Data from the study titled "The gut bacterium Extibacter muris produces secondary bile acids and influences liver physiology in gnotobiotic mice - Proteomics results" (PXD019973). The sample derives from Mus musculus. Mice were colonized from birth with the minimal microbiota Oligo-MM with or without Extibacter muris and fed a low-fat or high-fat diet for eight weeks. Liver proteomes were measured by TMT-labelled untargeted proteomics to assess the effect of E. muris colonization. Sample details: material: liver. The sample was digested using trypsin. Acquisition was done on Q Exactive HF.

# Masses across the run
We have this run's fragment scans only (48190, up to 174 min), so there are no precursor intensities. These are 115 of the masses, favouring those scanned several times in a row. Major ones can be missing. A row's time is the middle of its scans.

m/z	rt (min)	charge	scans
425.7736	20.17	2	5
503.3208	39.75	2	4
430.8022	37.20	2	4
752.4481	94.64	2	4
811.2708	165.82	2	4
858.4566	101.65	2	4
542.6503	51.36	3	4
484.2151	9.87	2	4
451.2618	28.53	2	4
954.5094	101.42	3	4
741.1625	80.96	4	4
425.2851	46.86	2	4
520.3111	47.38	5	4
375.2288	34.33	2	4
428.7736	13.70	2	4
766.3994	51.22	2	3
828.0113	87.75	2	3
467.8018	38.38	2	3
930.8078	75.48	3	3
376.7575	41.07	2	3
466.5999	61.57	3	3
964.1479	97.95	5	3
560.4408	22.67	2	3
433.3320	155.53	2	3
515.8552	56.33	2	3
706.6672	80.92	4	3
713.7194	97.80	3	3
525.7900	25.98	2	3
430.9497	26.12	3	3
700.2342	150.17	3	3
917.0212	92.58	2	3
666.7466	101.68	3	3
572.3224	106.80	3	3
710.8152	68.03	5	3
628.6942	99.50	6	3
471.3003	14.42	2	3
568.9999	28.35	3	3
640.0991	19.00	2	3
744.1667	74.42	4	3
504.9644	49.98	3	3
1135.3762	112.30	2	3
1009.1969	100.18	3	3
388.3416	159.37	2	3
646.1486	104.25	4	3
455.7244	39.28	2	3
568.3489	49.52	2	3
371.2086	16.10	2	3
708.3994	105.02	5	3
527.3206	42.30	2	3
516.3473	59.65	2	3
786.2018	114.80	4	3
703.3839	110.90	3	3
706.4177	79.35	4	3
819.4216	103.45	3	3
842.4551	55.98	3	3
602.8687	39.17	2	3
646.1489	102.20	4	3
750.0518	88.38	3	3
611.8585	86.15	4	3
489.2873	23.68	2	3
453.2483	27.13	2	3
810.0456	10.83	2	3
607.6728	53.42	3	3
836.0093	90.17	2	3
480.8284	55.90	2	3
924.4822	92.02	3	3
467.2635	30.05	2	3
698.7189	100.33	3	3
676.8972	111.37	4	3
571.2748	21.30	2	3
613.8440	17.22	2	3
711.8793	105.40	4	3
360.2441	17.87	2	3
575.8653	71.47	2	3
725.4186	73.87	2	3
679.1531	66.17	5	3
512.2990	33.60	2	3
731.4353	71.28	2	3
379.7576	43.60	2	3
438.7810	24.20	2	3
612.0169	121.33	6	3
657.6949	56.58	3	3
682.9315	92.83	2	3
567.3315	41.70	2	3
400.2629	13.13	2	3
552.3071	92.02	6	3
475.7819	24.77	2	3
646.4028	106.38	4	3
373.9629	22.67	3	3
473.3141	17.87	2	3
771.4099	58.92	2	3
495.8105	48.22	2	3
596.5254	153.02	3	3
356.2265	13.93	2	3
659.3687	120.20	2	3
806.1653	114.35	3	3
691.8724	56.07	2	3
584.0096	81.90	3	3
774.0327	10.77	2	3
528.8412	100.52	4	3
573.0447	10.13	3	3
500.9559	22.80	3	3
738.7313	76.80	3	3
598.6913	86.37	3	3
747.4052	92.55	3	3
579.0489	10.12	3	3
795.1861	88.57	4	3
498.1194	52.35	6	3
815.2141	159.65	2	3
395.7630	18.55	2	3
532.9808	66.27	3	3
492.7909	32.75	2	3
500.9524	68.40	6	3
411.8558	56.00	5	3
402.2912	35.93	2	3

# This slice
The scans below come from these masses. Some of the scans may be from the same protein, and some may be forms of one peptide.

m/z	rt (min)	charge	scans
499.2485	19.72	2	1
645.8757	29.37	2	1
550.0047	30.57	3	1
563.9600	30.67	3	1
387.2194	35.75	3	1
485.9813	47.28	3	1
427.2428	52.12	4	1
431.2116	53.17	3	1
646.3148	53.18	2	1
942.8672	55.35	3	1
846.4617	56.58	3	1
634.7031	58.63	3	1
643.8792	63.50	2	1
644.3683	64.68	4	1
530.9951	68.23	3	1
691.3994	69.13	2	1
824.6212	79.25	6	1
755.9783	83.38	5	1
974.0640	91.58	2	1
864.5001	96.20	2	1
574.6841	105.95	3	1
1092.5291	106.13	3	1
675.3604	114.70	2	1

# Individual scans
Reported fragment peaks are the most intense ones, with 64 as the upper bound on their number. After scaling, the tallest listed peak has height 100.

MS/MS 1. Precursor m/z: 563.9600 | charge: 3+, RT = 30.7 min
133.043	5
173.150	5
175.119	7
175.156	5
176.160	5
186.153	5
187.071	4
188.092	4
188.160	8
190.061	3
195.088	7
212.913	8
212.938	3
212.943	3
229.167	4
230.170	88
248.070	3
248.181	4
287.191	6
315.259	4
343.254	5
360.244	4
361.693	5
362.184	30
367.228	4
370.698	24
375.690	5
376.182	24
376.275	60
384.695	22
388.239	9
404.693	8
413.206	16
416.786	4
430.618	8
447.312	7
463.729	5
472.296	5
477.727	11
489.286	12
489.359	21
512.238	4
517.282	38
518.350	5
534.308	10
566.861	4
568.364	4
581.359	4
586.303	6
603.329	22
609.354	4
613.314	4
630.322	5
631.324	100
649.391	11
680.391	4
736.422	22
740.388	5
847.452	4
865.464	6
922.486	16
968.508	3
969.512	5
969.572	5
Shortlist:
- [+229.1629]-GTENHGESC[+57.0215]LK[+229.1629] [99%]
Protein: Leucine-rich repeat flightless-interacting protein 1 (Lrrfip1, Q3UZ39)
Peak identities: 133.043 (immonium C(cam)), 187.071 (int GE), 195.088 (int HG), 230.170 (tag ion), 248.070 (int SC[+57.0215]), 287.191 (b1+), 360.244 (a2+), 375.690 (b5-H2O++), 376.182 (b5-NH3++), 376.275 (y1+), 384.695 (b5++), 388.239 (b2+), 404.693 (b6-NH3++), 413.206 (b6++), 477.727 (b7++), 489.286 (a3+), 489.359 (y2+), 512.238 (b8-H2O++), 517.282 (b3+), 603.329 (a4+), 613.314 (b4-H2O+), 631.324 (b4+), 649.391 (y3+), 736.422 (y4+), 847.452 (y5-H2O+), 865.464 (y5+), 922.486 (y6+)

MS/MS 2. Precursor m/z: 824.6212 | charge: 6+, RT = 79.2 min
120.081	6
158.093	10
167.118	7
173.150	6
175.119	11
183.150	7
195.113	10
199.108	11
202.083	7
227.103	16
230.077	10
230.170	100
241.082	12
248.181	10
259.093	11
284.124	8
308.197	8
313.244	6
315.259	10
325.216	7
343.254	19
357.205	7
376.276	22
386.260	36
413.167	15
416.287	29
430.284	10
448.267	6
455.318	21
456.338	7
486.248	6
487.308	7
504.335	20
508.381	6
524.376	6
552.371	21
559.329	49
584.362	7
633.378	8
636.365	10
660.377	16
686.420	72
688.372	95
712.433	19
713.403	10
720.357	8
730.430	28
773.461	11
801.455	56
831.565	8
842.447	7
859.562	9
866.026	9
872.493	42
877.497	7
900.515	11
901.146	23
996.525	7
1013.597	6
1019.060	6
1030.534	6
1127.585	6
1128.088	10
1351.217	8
Shortlist:
- [+229.1629]-LTDELAPPK[+229.1629]PPLPEGEVPPPRPPPPEEK[+229.1629]DEEFPEQK[+229.1629] [90%]
Protein: Vinculin (Vcl, Q64727)
Peak identities: 120.081 (immonium F), 167.118 (int PP-CO), 195.113 (int PP), 199.108 (int PE-CO), 227.103 (int PE), 230.170 (tag ion), 241.082 (int EE-H2O), 259.093 (int EE), 284.124 (int PEG), 308.197 (int PPL), 315.259 (a1+), 343.254 (b1+), 357.205 (y4-NH3++), 376.276 (y1+), 413.167 (int PEGE), 448.267 (int PPPR), 455.318 (int PK[+229.1629]), 487.308 (y2-NH3+), 504.335 (y2+), 552.371 (int PPK[+229.1629]), 559.329 (b3+), 633.378 (y3+), 660.377 (a4+), 688.372 (b4+), 712.433 (b9++), 713.403 (y4-NH3+), 730.430 (y4+), 773.461 (a5+), 801.455 (b5+), 859.562 (int PPK[+229.1629]PPL), 866.026 (b12++), 872.493 (b6+), 877.497 (y5+), 901.146 (y19+++), 1030.534 (y13++), 1127.585 (y15++), 1128.088 (y15++ 13C), 1351.217 (y19++)

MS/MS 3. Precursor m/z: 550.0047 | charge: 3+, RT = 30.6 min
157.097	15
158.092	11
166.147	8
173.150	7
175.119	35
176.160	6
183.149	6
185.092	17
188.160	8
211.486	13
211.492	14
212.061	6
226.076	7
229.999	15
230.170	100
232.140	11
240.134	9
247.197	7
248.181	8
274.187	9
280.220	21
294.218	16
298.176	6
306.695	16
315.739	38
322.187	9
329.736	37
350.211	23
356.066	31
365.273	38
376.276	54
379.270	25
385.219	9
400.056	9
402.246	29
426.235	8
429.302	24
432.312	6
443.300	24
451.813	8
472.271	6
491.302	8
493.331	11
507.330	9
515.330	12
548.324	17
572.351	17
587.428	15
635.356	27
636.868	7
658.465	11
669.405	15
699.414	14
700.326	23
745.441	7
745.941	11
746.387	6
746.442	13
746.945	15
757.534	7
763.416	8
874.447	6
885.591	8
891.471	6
Shortlist:
- [+229.1629]-K[+229.1629]AVQQSGDK[+229.1629] [99%]
Protein: UPF0729 protein C18orf32 homolog (Q91WE4)
Peak identities: 230.170 (tag ion), 294.218 (b1++), 329.736 (b2++), 376.276 (y1+), 379.270 (b3++), 443.300 (b4++), 491.302 (y2+), 507.330 (b5++), 548.324 (y3+), 587.428 (b1+), 635.356 (y4+), 636.868 (b8++), 658.465 (b2+), 746.387 (y5-NH3+), 757.534 (b3+), 763.416 (y5+), 874.447 (y6-NH3+), 885.591 (b4+), 891.471 (y6+)

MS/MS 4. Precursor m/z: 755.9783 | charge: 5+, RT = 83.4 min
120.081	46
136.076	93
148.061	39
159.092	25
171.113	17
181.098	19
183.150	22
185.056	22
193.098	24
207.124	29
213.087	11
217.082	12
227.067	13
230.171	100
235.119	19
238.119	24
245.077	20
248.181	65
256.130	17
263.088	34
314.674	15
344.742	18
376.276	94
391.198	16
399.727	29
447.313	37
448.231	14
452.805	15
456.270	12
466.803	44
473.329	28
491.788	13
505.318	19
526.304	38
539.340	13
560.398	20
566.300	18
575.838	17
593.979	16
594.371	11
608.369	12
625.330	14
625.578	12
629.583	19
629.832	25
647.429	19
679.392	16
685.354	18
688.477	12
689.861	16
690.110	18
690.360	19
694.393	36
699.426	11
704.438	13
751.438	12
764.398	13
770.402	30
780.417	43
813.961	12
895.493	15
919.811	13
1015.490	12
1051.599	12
Shortlist:
- [+229.1629]-TK[+229.1629]PFPWGDGN[+0.9840]HTLFHNPHVNPLPTGYEDE [70%]
- [+229.1629]-TK[+229.1629]PFPWGDGNHTLFHNPHVNPLPTGYEDE selected as M+1 [5%]
- [+229.1629]-TK[+229.1629]PFPWGDGNHTLFHN[+0.9840]PHVNPLPTGYEDE [5%]
- [+229.1629]-TK[+229.1629]PFPWGDGNHTLFHNPHVN[+0.9840]PLPTGYEDE [5%]
Protein: Cytochrome c oxidase subunit 6A1, mitochondrial (Cox6a1, P43024)
Peak identities (best match): 120.081 (immonium F), 136.076 (immonium Y), 148.061 (y1+), 159.092 (immonium W), 230.171 (tag ion), 238.119 (int PTG-H2O), 245.077 (y2-H2O+), 256.130 (int PTG), 263.088 (y2+), 344.742 (b2++), 448.231 (int NPHV), 466.803 (b4++), 566.300 (b11+++), 608.369 (b6++), 688.477 (b2+), 694.393 (b8++), 770.402 (b16+++), 780.417 (b10++)

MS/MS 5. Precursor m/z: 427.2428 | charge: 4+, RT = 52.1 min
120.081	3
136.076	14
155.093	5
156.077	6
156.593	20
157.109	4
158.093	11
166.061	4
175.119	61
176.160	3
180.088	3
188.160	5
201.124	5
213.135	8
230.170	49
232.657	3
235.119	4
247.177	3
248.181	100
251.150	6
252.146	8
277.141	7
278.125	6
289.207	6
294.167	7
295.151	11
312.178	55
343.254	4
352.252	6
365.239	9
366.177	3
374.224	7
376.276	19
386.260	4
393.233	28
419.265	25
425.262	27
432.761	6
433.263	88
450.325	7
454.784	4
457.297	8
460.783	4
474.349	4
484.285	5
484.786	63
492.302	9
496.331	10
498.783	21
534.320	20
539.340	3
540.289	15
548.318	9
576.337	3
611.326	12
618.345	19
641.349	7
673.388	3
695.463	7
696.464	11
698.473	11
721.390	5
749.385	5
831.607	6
Shortlist:
- [+229.1629]-MM[+15.9949]K[+229.1629]DLEGLHR selected as M+2 [55%]
- [+229.1629]-M[+15.9949]MK[+229.1629]DLEGLHR selected as M+2 [40%]
Too few site-determining ions to place the modification firmly.
Protein: Stromal interaction molecule 1 (Stim1, P70302)
Peak identities (best match): 156.593 (y2++), 157.109 (y1-H2O+), 158.093 (y1-NH3+), 175.119 (y1+), 213.135 (y3++), 230.170 (tag ion), 294.167 (y2-H2O+), 295.151 (y2-NH3+), 312.178 (y2+), 425.262 (y3+), 611.326 (y5+)

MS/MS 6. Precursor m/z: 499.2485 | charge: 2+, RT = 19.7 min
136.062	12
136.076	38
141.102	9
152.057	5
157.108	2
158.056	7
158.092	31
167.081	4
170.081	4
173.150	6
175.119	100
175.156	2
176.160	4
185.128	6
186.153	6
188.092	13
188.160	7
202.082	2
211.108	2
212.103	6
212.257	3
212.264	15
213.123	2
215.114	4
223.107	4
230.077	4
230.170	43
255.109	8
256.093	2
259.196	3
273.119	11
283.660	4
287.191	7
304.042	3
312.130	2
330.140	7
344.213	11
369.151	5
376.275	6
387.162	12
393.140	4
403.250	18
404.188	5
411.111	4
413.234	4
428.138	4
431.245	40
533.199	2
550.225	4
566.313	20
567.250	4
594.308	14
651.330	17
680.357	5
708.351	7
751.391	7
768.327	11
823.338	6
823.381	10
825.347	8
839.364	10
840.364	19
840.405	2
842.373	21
Shortlist:
- [+229.1629]-GGSYGGDR [99%]
Protein: TAF15 RNA polymerase II, TATA box binding protein (TBP)-associated factor (Taf15, Q8BQ46)
Peak identities: 136.076 (immonium Y), 157.108 (y1-H2O+), 158.092 (y1-NH3+), 175.119 (y1+), 230.077 (int GGD), 230.170 (tag ion), 259.196 (a1+), 273.119 (y2-NH3+), 287.191 (b1+), 330.140 (y3-NH3+), 344.213 (b2+), 387.162 (y4-NH3+), 393.140 (int YGGD), 403.250 (a3+), 404.188 (y4+), 413.234 (b3-H2O+), 431.245 (b3+), 550.225 (y5-NH3+), 566.313 (a4+), 567.250 (y5+), 594.308 (b4+), 651.330 (b5+), 680.357 (a6+), 708.351 (b6+), 823.381 (b7+)

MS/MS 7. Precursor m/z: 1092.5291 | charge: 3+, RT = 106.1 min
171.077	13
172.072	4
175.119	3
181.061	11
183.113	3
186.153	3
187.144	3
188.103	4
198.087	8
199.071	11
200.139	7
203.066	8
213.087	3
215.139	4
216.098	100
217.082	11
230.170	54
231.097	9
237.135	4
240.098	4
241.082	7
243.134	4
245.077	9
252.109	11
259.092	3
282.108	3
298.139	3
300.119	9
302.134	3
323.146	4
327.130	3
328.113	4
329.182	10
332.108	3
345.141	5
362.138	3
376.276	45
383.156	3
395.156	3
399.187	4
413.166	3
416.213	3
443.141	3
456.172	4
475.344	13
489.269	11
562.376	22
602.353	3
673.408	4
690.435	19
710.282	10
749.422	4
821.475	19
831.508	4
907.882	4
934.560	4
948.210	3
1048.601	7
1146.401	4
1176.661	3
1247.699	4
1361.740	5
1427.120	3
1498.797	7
Shortlist:
- TNISDEESEQATEMLVHNAQNLMQSVK[+229.1629] [99%]
Protein: Vinculin (Vcl, Q64727)
Peak identities: 188.103 (a2+), 198.087 (b2-H2O+), 199.071 (b2-NH3+), 203.066 (int SD), 213.087 (int TE-H2O), 216.098 (b2+), 217.082 (int ES), 230.170 (tag ion), 231.097 (int TE), 237.135 (int VH), 241.082 (int EE-H2O), 245.077 (int DE), 252.109 (int HN), 259.092 (int EE), 302.134 (int ATE), 323.146 (int HNA), 327.130 (int SEQ-H2O), 329.182 (b3+), 332.108 (int SDE), 345.141 (int SEQ), 362.138 (int TEM), 376.276 (y1+), 399.187 (b4-NH3+), 416.213 (b4+), 475.344 (y2+), 562.376 (y3+), 673.408 (y4-NH3+), 690.435 (y4+), 821.475 (y5+), 934.560 (y6+), 1048.601 (y7+), 1176.661 (y8+), 1247.699 (y9+), 1361.740 (y10+), 1498.797 (y11+)

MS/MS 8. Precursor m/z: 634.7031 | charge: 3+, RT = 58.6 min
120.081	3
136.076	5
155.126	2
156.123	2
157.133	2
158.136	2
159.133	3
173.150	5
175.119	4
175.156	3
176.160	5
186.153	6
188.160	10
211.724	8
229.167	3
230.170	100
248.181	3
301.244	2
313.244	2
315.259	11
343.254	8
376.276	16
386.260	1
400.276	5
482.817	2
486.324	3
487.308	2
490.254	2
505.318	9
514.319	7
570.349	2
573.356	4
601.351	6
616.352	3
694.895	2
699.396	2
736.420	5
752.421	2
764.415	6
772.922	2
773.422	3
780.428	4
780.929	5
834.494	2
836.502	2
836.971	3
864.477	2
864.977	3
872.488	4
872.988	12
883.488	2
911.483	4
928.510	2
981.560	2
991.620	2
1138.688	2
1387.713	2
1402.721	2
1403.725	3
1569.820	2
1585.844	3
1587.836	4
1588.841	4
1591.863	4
Shortlist:
- [+229.1629]-IGNSYFK[+229.1629]EEK[+229.1629] [99%]
Protein: Stress-induced-phosphoprotein 1 (Stip1, Q60864)
Peak identities: 120.081 (immonium F), 136.076 (immonium Y), 230.170 (tag ion), 315.259 (a1+), 343.254 (b1+), 376.276 (y1+), 400.276 (b2+), 486.324 (a3+), 487.308 (y2-H2O+), 505.318 (y2+), 514.319 (b3+), 573.356 (a4+), 601.351 (b4+), 616.352 (y3-H2O+), 694.895 (y7++), 699.396 (b8++), 736.420 (a5+), 764.415 (b5+), 780.428 (y9++), 780.929 (y9++ 13C), 883.488 (a6+), 911.483 (b6+), 991.620 (y4+), 1138.688 (y5+)

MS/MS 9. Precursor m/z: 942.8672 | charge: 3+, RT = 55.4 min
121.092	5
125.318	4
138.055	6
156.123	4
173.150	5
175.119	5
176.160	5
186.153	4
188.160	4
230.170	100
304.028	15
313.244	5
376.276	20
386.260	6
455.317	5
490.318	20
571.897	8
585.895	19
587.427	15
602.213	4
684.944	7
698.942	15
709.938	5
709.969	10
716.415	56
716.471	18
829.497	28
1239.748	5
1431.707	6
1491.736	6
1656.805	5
Shortlist:
- [+229.1629]-K[+229.1629]EPK[+229.1629]PEPMEEDLPENK[+229.1629] [99%]
Protein: Stress-induced-phosphoprotein 1 (Stip1, Q60864)
Peak identities: 230.170 (tag ion), 376.276 (y1+), 455.317 (int PK[+229.1629]), 490.318 (y2+), 585.895 (b4++), 587.427 (b1+), 602.213 (int PMEED), 698.942 (b6++), 716.415 (y4+), 716.471 (b2+), 829.497 (y5+), 1656.805 (y12+)

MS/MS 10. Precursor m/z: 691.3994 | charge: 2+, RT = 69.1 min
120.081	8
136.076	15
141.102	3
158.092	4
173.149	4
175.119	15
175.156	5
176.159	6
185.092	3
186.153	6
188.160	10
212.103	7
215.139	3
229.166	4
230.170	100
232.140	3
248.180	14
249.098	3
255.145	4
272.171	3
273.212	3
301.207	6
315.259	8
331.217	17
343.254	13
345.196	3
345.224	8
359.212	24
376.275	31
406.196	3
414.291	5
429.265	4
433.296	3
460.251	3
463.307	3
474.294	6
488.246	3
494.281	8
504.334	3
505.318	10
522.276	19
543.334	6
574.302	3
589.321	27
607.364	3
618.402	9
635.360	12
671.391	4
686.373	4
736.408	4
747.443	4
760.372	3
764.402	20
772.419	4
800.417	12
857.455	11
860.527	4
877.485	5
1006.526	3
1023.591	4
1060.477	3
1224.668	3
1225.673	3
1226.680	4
Shortlist:
- [+229.1629]-EYLELEK[+229.1629] [99%]
Protein: Protein HEXIM1 (Hexim1, Q8R409)
Peak identities: 136.076 (immonium Y), 230.170 (tag ion), 331.217 (a1+), 359.212 (b1+), 376.275 (y1+), 406.196 (int YLE), 494.281 (a2+), 505.318 (y2+), 522.276 (b2+), 607.364 (a3+), 618.402 (y3+), 635.360 (b3+), 736.408 (a4+), 747.443 (y4+), 764.402 (b4+), 860.527 (y5+), 877.485 (b5+), 1006.526 (b6+), 1023.591 (y6+)

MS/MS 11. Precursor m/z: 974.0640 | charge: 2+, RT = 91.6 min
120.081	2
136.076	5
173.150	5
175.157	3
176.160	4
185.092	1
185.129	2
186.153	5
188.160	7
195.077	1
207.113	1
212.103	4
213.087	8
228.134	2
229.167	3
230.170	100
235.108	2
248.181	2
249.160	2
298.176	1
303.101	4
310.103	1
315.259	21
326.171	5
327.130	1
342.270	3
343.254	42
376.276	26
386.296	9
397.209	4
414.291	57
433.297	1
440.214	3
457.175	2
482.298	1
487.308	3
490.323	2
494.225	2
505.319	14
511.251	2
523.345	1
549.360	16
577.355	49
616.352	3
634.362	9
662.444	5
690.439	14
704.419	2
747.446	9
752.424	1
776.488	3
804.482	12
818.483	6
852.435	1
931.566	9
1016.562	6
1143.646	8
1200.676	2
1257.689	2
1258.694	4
Shortlist:
- [+229.1629]-LAYINPDLALEEK[+229.1629] [99%]
Protein: Stress-induced-phosphoprotein 1 (Stip1, Q60864)
Peak identities: 136.076 (immonium Y), 185.092 (int PD-CO), 185.129 (int LA), 207.113 (int AY-CO), 212.103 (int NP), 213.087 (int PD), 228.134 (int IN), 230.170 (tag ion), 235.108 (int AY), 315.259 (a1+), 326.171 (int PDL), 327.130 (int NPD), 343.254 (b1+), 376.276 (y1+), 386.296 (a2+), 397.209 (int PDLA), 414.291 (b2+), 440.214 (int INPD), 487.308 (y2-H2O+), 505.319 (y2+), 549.360 (a3+), 577.355 (b3+), 616.352 (y3-H2O+), 634.362 (y3+), 662.444 (a4+), 690.439 (b4+), 747.446 (y4+), 776.488 (a5+), 804.482 (b5+), 818.483 (y5+), 931.566 (y6+), 1016.562 (b7+), 1143.646 (y8+), 1200.676 (b9+), 1257.689 (y9+)

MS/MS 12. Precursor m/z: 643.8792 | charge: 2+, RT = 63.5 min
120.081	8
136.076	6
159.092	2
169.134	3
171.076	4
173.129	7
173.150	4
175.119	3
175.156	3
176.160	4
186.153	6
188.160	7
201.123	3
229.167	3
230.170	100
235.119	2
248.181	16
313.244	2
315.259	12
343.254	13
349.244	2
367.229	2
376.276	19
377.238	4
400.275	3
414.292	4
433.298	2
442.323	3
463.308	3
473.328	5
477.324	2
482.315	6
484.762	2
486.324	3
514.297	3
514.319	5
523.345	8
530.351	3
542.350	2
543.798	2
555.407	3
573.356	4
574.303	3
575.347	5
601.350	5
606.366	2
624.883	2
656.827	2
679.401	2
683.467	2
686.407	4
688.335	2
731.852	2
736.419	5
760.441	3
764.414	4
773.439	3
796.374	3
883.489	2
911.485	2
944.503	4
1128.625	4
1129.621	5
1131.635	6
Relative to scan 8, the neutral mass is about 615.34 Da lighter. Recurring here: that scan's b1+, b2+, b3+, b4+, b5+, b6+ and y1+. Moved by the same mass: scan 8's y5+ to 523.345 (y2+ here).
Shortlist:
- [+229.1629]-IGNSYFK[+229.1629] [99%]
Protein: Stress-induced-phosphoprotein 1 (Stip1, Q60864)
Peak identities: 120.081 (immonium F), 136.076 (immonium Y), 230.170 (tag ion), 315.259 (a1+), 343.254 (b1+), 376.276 (y1+), 400.275 (b2+), 486.324 (a3+), 514.319 (b3+), 523.345 (y2+), 573.356 (a4+), 601.350 (b4+), 686.407 (y3+), 736.419 (a5+), 764.414 (b5+), 773.439 (y4+), 883.489 (a6+), 911.485 (b6+), 944.503 (y6+)

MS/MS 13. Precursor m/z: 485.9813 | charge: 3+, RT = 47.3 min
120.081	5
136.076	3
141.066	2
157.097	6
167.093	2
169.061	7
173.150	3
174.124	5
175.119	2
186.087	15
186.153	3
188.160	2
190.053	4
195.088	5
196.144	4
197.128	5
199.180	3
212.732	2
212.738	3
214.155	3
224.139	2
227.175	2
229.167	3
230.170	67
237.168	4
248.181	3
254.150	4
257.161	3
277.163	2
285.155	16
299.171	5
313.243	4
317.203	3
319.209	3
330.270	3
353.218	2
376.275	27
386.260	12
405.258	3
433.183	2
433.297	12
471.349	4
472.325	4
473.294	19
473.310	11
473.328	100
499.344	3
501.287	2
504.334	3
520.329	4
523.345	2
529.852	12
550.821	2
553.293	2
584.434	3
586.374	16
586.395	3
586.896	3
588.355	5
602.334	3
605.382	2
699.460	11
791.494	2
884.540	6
Shortlist:
- VGQLLK[+229.1629]DPK[+229.1629] [99%]
Protein: ATP synthase peripheral stalk subunit OSCP, mitochondrial (Atp5po, Q9DB20)
Peak identities: 157.097 (b2+), 230.170 (tag ion), 237.168 (y2++), 257.161 (a3+), 285.155 (b3+), 299.171 (int GQL), 376.275 (y1+), 473.310 (y4++), 473.328 (y2+), 529.852 (y5++), 584.434 (int LLK[+229.1629]), 586.374 (int LK[+229.1629]D), 586.395 (y6++), 586.896 (y6++ 13C), 588.355 (y3+), 699.460 (int LLK[+229.1629]D)

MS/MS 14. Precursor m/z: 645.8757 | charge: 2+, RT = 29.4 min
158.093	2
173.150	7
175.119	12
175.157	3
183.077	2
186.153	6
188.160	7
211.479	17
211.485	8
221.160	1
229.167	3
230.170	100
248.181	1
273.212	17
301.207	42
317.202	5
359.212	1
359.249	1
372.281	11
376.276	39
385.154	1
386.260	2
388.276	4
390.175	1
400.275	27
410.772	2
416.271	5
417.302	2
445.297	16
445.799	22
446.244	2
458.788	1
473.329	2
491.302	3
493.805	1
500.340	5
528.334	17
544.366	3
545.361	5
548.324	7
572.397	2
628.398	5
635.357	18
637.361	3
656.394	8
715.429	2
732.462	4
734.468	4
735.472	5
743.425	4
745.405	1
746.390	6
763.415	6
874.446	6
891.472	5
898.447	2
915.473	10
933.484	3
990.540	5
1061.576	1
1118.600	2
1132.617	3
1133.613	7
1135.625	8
Relative to scan 3, this peptide measures about 357.26 Da lighter. Recurring here: that scan's y1+, y2+, y3+, y4+, y5+ and y6+. Shifted by that mass: that scan's b2+ to 301.207 (b1+ here), b3+ to 400.275 (b2+ here), b4+ to 528.334 (b3+ here).
Shortlist:
- [+229.1629]-AVQQSGDK[+229.1629] [99%]
Protein: UPF0729 protein C18orf32 homolog (Q91WE4)
Peak identities: 230.170 (tag ion), 273.212 (a1+), 301.207 (b1+), 359.249 (y1-NH3+), 372.281 (a2+), 376.276 (y1+), 400.275 (b2+), 446.244 (y6++), 491.302 (y2+), 500.340 (a3+), 528.334 (b3+), 548.324 (y3+), 628.398 (a4+), 635.357 (y4+), 637.361 (parent-NH3++), 656.394 (b4+), 715.429 (a5+), 743.425 (b5+), 745.405 (y5-H2O+), 746.390 (y5-NH3+), 763.415 (y5+), 874.446 (y6-NH3+), 891.472 (y6+), 898.447 (b7-NH3+), 915.473 (b7+), 990.540 (y7+)

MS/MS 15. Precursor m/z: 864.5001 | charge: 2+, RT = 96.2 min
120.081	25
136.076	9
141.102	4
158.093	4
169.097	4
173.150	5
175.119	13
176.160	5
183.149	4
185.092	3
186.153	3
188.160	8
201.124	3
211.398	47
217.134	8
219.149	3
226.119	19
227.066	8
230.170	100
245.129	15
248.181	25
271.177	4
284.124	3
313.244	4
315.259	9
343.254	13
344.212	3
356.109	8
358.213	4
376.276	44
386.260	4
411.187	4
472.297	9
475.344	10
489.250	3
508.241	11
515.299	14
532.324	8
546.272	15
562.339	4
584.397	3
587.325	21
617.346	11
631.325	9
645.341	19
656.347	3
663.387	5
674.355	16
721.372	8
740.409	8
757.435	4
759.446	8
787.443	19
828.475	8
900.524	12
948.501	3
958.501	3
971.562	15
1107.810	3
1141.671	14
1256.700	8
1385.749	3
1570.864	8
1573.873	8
Shortlist:
- [+229.1629]-LEDSLLAPQPFLR [99%]
Protein: Leucine-rich HEV glycoprotein (Lrg1, Q91XL1)
Peak identities: 120.081 (immonium F), 158.093 (y1-NH3+), 175.119 (y1+), 230.170 (tag ion), 271.177 (y2-NH3+), 315.259 (a1+), 343.254 (b1+), 358.213 (int PFL), 472.297 (b2+), 515.299 (y4-NH3+), 532.324 (y4+), 562.339 (y10-H2O++), 587.325 (b3+), 656.347 (b4-H2O+), 674.355 (b4+), 740.409 (y6-NH3+), 757.435 (y6+), 759.446 (a5+), 787.443 (b5+), 828.475 (y7+), 900.524 (b6+), 971.562 (b7+), 1141.671 (y10+), 1256.700 (y11+), 1385.749 (y12+)

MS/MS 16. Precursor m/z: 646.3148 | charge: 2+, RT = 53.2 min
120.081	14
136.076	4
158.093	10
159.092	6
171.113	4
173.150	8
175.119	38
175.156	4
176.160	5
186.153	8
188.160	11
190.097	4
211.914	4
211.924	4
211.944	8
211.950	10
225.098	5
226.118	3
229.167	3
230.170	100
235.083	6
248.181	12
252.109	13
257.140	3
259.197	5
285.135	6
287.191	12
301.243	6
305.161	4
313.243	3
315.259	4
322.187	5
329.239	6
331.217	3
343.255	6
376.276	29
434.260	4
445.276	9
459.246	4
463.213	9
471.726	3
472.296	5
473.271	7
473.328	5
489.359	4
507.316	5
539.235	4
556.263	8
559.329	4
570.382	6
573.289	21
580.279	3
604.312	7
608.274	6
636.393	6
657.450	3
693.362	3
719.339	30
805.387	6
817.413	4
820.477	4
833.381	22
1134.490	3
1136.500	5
Shortlist:
- [+229.1629]-GWMDNHFR [99%]
Protein: Apolipoprotein C-III (Apoc3, P33622)
Peak identities: 120.081 (immonium F), 158.093 (y1-NH3+), 159.092 (immonium W), 175.119 (y1+), 230.170 (tag ion), 259.197 (a1+), 287.191 (b1+), 305.161 (y2-NH3+), 322.187 (y2+), 445.276 (a2+), 459.246 (y3+), 473.271 (b2+), 556.263 (y4-NH3+), 573.289 (y4+), 604.312 (b3+), 719.339 (b4+), 805.387 (a5+), 833.381 (b5+)

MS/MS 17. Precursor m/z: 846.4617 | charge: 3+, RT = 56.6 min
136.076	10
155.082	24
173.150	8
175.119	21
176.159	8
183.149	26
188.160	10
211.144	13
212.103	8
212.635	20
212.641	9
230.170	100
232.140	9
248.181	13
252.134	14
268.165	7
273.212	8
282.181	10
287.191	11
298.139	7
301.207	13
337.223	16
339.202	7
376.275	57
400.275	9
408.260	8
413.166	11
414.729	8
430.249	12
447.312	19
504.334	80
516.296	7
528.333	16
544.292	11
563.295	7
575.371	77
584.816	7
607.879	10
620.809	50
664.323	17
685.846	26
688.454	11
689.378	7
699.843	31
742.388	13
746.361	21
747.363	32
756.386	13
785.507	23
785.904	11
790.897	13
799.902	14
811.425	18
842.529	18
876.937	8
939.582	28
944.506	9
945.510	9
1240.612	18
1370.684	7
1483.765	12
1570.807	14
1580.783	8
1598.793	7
Shortlist:
- [+229.1629]-AENQRPAEDSALSPGPLAGAK[+229.1629] [99%]
Protein: Leucine-rich repeat flightless-interacting protein 1 (Lrrfip1, Q3UZ39)
Peak identities: 155.082 (int PG), 183.149 (int PL-CO), 211.144 (int PL), 230.170 (tag ion), 252.134 (int PGP), 268.165 (int GPL), 273.212 (a1+), 282.181 (int PLA), 298.139 (int PAE), 301.207 (b1+), 339.202 (int GPLA), 376.275 (y1+), 413.166 (int PAED), 414.729 (b5++), 430.249 (b2+), 447.312 (y2+), 504.334 (y3+), 516.296 (a3+), 544.292 (b3+), 563.295 (b8++), 575.371 (y4+), 620.809 (b9++), 664.323 (b10++), 688.454 (y5+), 699.843 (b11++), 756.386 (b12++), 785.507 (y6+), 790.897 (b13-H2O++), 799.902 (b13++), 811.425 (b5-NH3+), 842.529 (y7+), 876.937 (b15++), 939.582 (y8+), 1240.612 (b9+), 1570.807 (a13+), 1580.783 (b13-H2O+), 1598.793 (b13+)

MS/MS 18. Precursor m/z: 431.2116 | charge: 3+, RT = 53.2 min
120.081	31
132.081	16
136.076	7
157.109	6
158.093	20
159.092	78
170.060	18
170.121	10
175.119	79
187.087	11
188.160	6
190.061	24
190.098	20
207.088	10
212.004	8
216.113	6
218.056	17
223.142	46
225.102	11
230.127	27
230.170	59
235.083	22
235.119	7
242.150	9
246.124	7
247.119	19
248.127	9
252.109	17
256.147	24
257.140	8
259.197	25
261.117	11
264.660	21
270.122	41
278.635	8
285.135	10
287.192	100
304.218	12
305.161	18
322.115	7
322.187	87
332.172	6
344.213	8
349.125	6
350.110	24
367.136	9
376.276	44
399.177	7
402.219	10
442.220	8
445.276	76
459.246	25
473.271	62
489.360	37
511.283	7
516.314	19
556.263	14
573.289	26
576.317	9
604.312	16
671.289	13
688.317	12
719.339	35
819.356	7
Same neutral mass as scan 16, in a different charge state and at about the same time. The peaks in common include that scan's b1+, b2+, b3+, b4+, y1+, y2+, y3+ and y4+.
Shortlist:
- [+229.1629]-GWMDNHFR [99%]
Protein: Apolipoprotein C-III (Apoc3, P33622)
Peak identities: 120.081 (immonium F), 157.109 (y1-H2O+), 158.093 (y1-NH3+), 159.092 (immonium W), 175.119 (y1+), 230.127 (y3++), 230.170 (tag ion), 252.109 (int NH), 257.140 (int HF-CO), 259.197 (a1+), 278.635 (y4-NH3++), 285.135 (int HF), 287.192 (b1+), 305.161 (y2-NH3+), 322.187 (y2+), 367.136 (int DNH), 399.177 (int NHF), 442.220 (y3-NH3+), 445.276 (a2+), 459.246 (y3+), 473.271 (b2+), 556.263 (y4-NH3+), 573.289 (y4+), 576.317 (a3+), 604.312 (b3+), 671.289 (y5-NH3+), 688.317 (y5+), 719.339 (b4+), 819.356 (y6+)

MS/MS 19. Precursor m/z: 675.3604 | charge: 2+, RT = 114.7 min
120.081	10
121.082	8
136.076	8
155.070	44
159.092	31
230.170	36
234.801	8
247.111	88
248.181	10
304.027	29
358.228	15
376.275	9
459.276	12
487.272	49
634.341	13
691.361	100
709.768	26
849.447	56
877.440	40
Shortlist:
- [+229.1629]-QEFGWIIPM [99%]
Protein: Carboxylesterase 1C (Ces1c, P23953)
Peak identities: 120.081 (immonium F), 159.092 (immonium W), 230.170 (tag ion), 247.111 (y2+), 358.228 (b1+), 459.276 (a2+), 487.272 (b2+), 634.341 (b3+), 691.361 (b4+), 849.447 (a5+), 877.440 (b5+)

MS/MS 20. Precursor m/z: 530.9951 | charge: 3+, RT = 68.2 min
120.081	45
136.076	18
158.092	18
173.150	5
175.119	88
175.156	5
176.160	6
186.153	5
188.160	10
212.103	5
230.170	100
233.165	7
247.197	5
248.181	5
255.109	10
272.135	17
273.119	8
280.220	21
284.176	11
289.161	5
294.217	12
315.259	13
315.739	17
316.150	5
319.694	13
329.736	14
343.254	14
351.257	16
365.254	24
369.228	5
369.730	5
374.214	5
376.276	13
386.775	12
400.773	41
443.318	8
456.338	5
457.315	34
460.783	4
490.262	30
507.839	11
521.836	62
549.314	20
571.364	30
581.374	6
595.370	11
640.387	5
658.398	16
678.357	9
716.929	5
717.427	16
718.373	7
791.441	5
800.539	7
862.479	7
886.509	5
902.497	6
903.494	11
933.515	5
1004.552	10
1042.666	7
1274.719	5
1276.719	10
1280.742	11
Shortlist:
- [+229.1629]-K[+229.1629]AAALEFLNR [99%]
Protein: Stress-induced-phosphoprotein 1 (Stip1, Q60864)
Peak identities: 120.081 (immonium F), 158.092 (y1-NH3+), 175.119 (y1+), 230.170 (tag ion), 272.135 (y2-NH3+), 289.161 (y2+), 294.217 (b1++), 329.736 (b2++), 365.254 (b3++), 400.773 (b4++), 457.315 (b5++), 521.836 (b6++), 549.314 (y4+), 595.370 (b7++), 678.357 (y5+), 791.441 (y6+), 800.539 (b4+), 862.479 (y7+), 933.515 (y8+), 1004.552 (y9+), 1042.666 (b6+)
Likely interfering peptide: [+229.1629]-ILDSLDR [z=2] - 456.338 (b2+), 490.262 (y4+), 571.364 (b3+), 658.398 (b4+), 718.373 (y6+), 886.509 (b6+)

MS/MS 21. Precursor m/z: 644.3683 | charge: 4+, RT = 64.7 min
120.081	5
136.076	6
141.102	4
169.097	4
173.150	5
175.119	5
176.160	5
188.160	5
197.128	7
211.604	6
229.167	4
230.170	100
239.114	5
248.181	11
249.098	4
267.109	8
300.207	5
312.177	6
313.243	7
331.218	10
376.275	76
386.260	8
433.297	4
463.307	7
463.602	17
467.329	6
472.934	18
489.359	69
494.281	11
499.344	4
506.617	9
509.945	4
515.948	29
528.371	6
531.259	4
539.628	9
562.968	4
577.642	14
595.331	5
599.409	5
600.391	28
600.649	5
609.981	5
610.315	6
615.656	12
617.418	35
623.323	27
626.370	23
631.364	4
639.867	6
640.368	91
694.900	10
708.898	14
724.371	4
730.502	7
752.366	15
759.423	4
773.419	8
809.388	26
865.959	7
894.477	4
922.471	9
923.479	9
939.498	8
Shortlist:
- [+229.1629]-TYEEGLK[+229.1629]HEANNLQLK[+229.1629] [99%]
Protein: Stress-induced-phosphoprotein 1 (Stip1, Q60864)
Peak identities: 136.076 (immonium Y), 230.170 (tag ion), 239.114 (int HE-CO), 249.098 (int HE-H2O), 267.109 (int HE), 331.218 (b1+), 376.275 (y1+), 472.934 (b8+++), 489.359 (y2+), 494.281 (b2+), 515.948 (b9+++), 528.371 (int GLK[+229.1629]), 539.628 (b10+++), 577.642 (b11+++), 595.331 (a3+), 599.409 (y3-H2O+), 600.391 (y3-NH3+), 615.656 (b12+++), 617.418 (y3+), 623.323 (b3+), 631.364 (b7-H2O++), 639.867 (parent-H2O++++), 640.368 (b7++), 708.898 (b8++), 724.371 (a4+), 730.502 (y4+), 752.366 (b4+), 773.419 (b9++), 809.388 (b5+), 865.959 (b11++), 894.477 (a6+), 922.471 (b6+), 923.479 (b6+ 13C)

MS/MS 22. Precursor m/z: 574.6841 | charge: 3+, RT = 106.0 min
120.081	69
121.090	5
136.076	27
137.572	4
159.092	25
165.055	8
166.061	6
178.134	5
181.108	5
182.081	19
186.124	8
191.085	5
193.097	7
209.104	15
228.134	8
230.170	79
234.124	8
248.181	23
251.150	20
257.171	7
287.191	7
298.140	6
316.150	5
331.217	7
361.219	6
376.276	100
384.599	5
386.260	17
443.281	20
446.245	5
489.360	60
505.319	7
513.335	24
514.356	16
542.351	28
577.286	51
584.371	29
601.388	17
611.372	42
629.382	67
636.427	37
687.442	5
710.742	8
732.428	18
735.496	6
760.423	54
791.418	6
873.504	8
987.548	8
Shortlist:
- [+229.1629]-GVGVSMLNVFLK[+229.1629] [99%]
Protein: Cytochrome c oxidase subunit 6A1, mitochondrial (Cox6a1, P43024)
Peak identities: 120.081 (immonium F), 228.134 (int LN), 230.170 (tag ion), 287.191 (b1+), 376.276 (y1+), 386.260 (b2+), 443.281 (b3+), 489.360 (y2+), 514.356 (a4+), 542.351 (b4+), 601.388 (a5+), 611.372 (b5-H2O+), 629.382 (b5+), 636.427 (y3+), 732.428 (a6+), 735.496 (y4+), 760.423 (b6+), 873.504 (b7+), 987.548 (b8+)

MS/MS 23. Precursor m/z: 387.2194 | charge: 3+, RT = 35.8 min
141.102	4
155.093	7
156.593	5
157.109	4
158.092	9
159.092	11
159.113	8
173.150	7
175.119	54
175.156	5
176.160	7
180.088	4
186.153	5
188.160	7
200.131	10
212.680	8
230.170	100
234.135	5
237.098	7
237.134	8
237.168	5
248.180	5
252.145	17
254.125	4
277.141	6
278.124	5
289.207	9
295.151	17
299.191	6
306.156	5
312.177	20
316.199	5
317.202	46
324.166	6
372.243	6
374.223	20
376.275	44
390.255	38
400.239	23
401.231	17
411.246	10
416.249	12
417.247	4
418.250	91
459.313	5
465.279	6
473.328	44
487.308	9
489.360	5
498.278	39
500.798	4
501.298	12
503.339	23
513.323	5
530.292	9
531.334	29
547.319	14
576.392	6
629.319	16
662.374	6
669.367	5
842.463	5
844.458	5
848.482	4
Shortlist:
- [+229.1629]-STIMSVHR [99%]
Protein: ATP synthase peripheral stalk subunit OSCP, mitochondrial (Atp5po, Q9DB20)
Peak identities: 156.593 (y2++), 157.109 (y1-H2O+), 158.092 (y1-NH3+), 175.119 (y1+), 230.170 (tag ion), 237.134 (int VH), 289.207 (a1+), 295.151 (y2-NH3+), 306.156 (y5-H2O++), 312.177 (y2+), 317.202 (b1+), 324.166 (int SVH), 390.255 (a2+), 400.239 (b2-H2O+), 411.246 (y3+), 418.250 (b2+), 498.278 (y4+), 503.339 (a3+), 513.323 (b3-H2O+), 531.334 (b3+), 629.319 (y5+), 662.374 (b4+), 848.482 (b6+)

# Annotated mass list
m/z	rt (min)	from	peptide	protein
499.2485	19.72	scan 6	[+229.1629]-GGSYGGDR	Taf15
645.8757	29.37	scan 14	[+229.1629]-AVQQSGDK[+229.1629]	UPF0729 protein C18orf32 homolog (Q91WE4)
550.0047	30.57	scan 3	[+229.1629]-K[+229.1629]AVQQSGDK[+229.1629]	UPF0729 protein C18orf32 homolog (Q91WE4)
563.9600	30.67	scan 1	[+229.1629]-GTENHGESC[+57.0215]LK[+229.1629]	Lrrfip1
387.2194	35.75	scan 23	[+229.1629]-STIMSVHR	Atp5po
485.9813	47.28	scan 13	VGQLLK[+229.1629]DPK[+229.1629]	Atp5po
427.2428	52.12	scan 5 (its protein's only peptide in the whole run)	[+229.1629]-MM[+15.9949]K[+229.1629]DLEGLHR selected as M+2 (site uncertain)	Stim1 (rests on one peptide)
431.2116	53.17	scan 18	[+229.1629]-GWMDNHFR	Apoc3
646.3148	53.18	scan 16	[+229.1629]-GWMDNHFR	Apoc3
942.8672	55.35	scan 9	[+229.1629]-K[+229.1629]EPK[+229.1629]PEPMEEDLPENK[+229.1629]	Stip1
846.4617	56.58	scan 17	[+229.1629]-AENQRPAEDSALSPGPLAGAK[+229.1629]	Lrrfip1
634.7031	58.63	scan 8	[+229.1629]-IGNSYFK[+229.1629]EEK[+229.1629]	Stip1
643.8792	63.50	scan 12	[+229.1629]-IGNSYFK[+229.1629]	Stip1
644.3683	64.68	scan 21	[+229.1629]-TYEEGLK[+229.1629]HEANNLQLK[+229.1629]	Stip1
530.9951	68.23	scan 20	[+229.1629]-K[+229.1629]AAALEFLNR	Stip1
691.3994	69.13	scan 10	[+229.1629]-EYLELEK[+229.1629]	Hexim1
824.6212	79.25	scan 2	[+229.1629]-LTDELAPPK[+229.1629]PPLPEGEVPPPRPPPPEEK[+229.1629]DEEFPEQK[+229.1629]	Vcl
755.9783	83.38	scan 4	[+229.1629]-TK[+229.1629]PFPWGDGN[+0.9840]HTLFHNPHVNPLPTGYEDE (modification uncertain)	Cox6a1
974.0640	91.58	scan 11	[+229.1629]-LAYINPDLALEEK[+229.1629]	Stip1
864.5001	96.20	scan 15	[+229.1629]-LEDSLLAPQPFLR	Lrg1
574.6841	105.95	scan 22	[+229.1629]-GVGVSMLNVFLK[+229.1629]	Cox6a1
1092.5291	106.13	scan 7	TNISDEESEQATEMLVHNAQNLMQSVK[+229.1629]	Vcl
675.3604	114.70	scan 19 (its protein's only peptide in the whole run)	[+229.1629]-QEFGWIIPM	Ces1c (rests on one peptide)

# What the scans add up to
- Scans 1 and 17: 2 peptides of Leucine-rich repeat flightless-interacting protein 1 (Lrrfip1, Q3UZ39). These scans cover residues 290-310 and 436-446 of its 729 residues.
- Scans 2 and 7: 2 peptides of Vinculin (Vcl, Q64727). These scans cover residues 854-889 and 1009-1035 of its 1066 residues.
- Scans 3 and 14: 2 peptides of UPF0729 protein C18orf32 homolog (Q91WE4). These scans cover residues 35-43 of its 72 residues.
- Scans 4 and 22: 2 peptides of Cytochrome c oxidase subunit 6A1, mitochondrial (Cox6a1, P43024). These scans cover residues 51-62 and 83-111 of its 111 residues.
- Scans 8, 9, 11, 12, 20 and 21: 6 peptides of Stress-induced-phosphoprotein 1 (Stip1, Q60864). These scans cover residues 78-87, 94-109, 207-222, 306-315 and 352-364 of its 543 residues.
- Scans 13 and 23: 2 peptides of ATP synthase peripheral stalk subunit OSCP, mitochondrial (Atp5po, Q9DB20). These scans cover residues 65-73 and 129-136 of its 213 residues.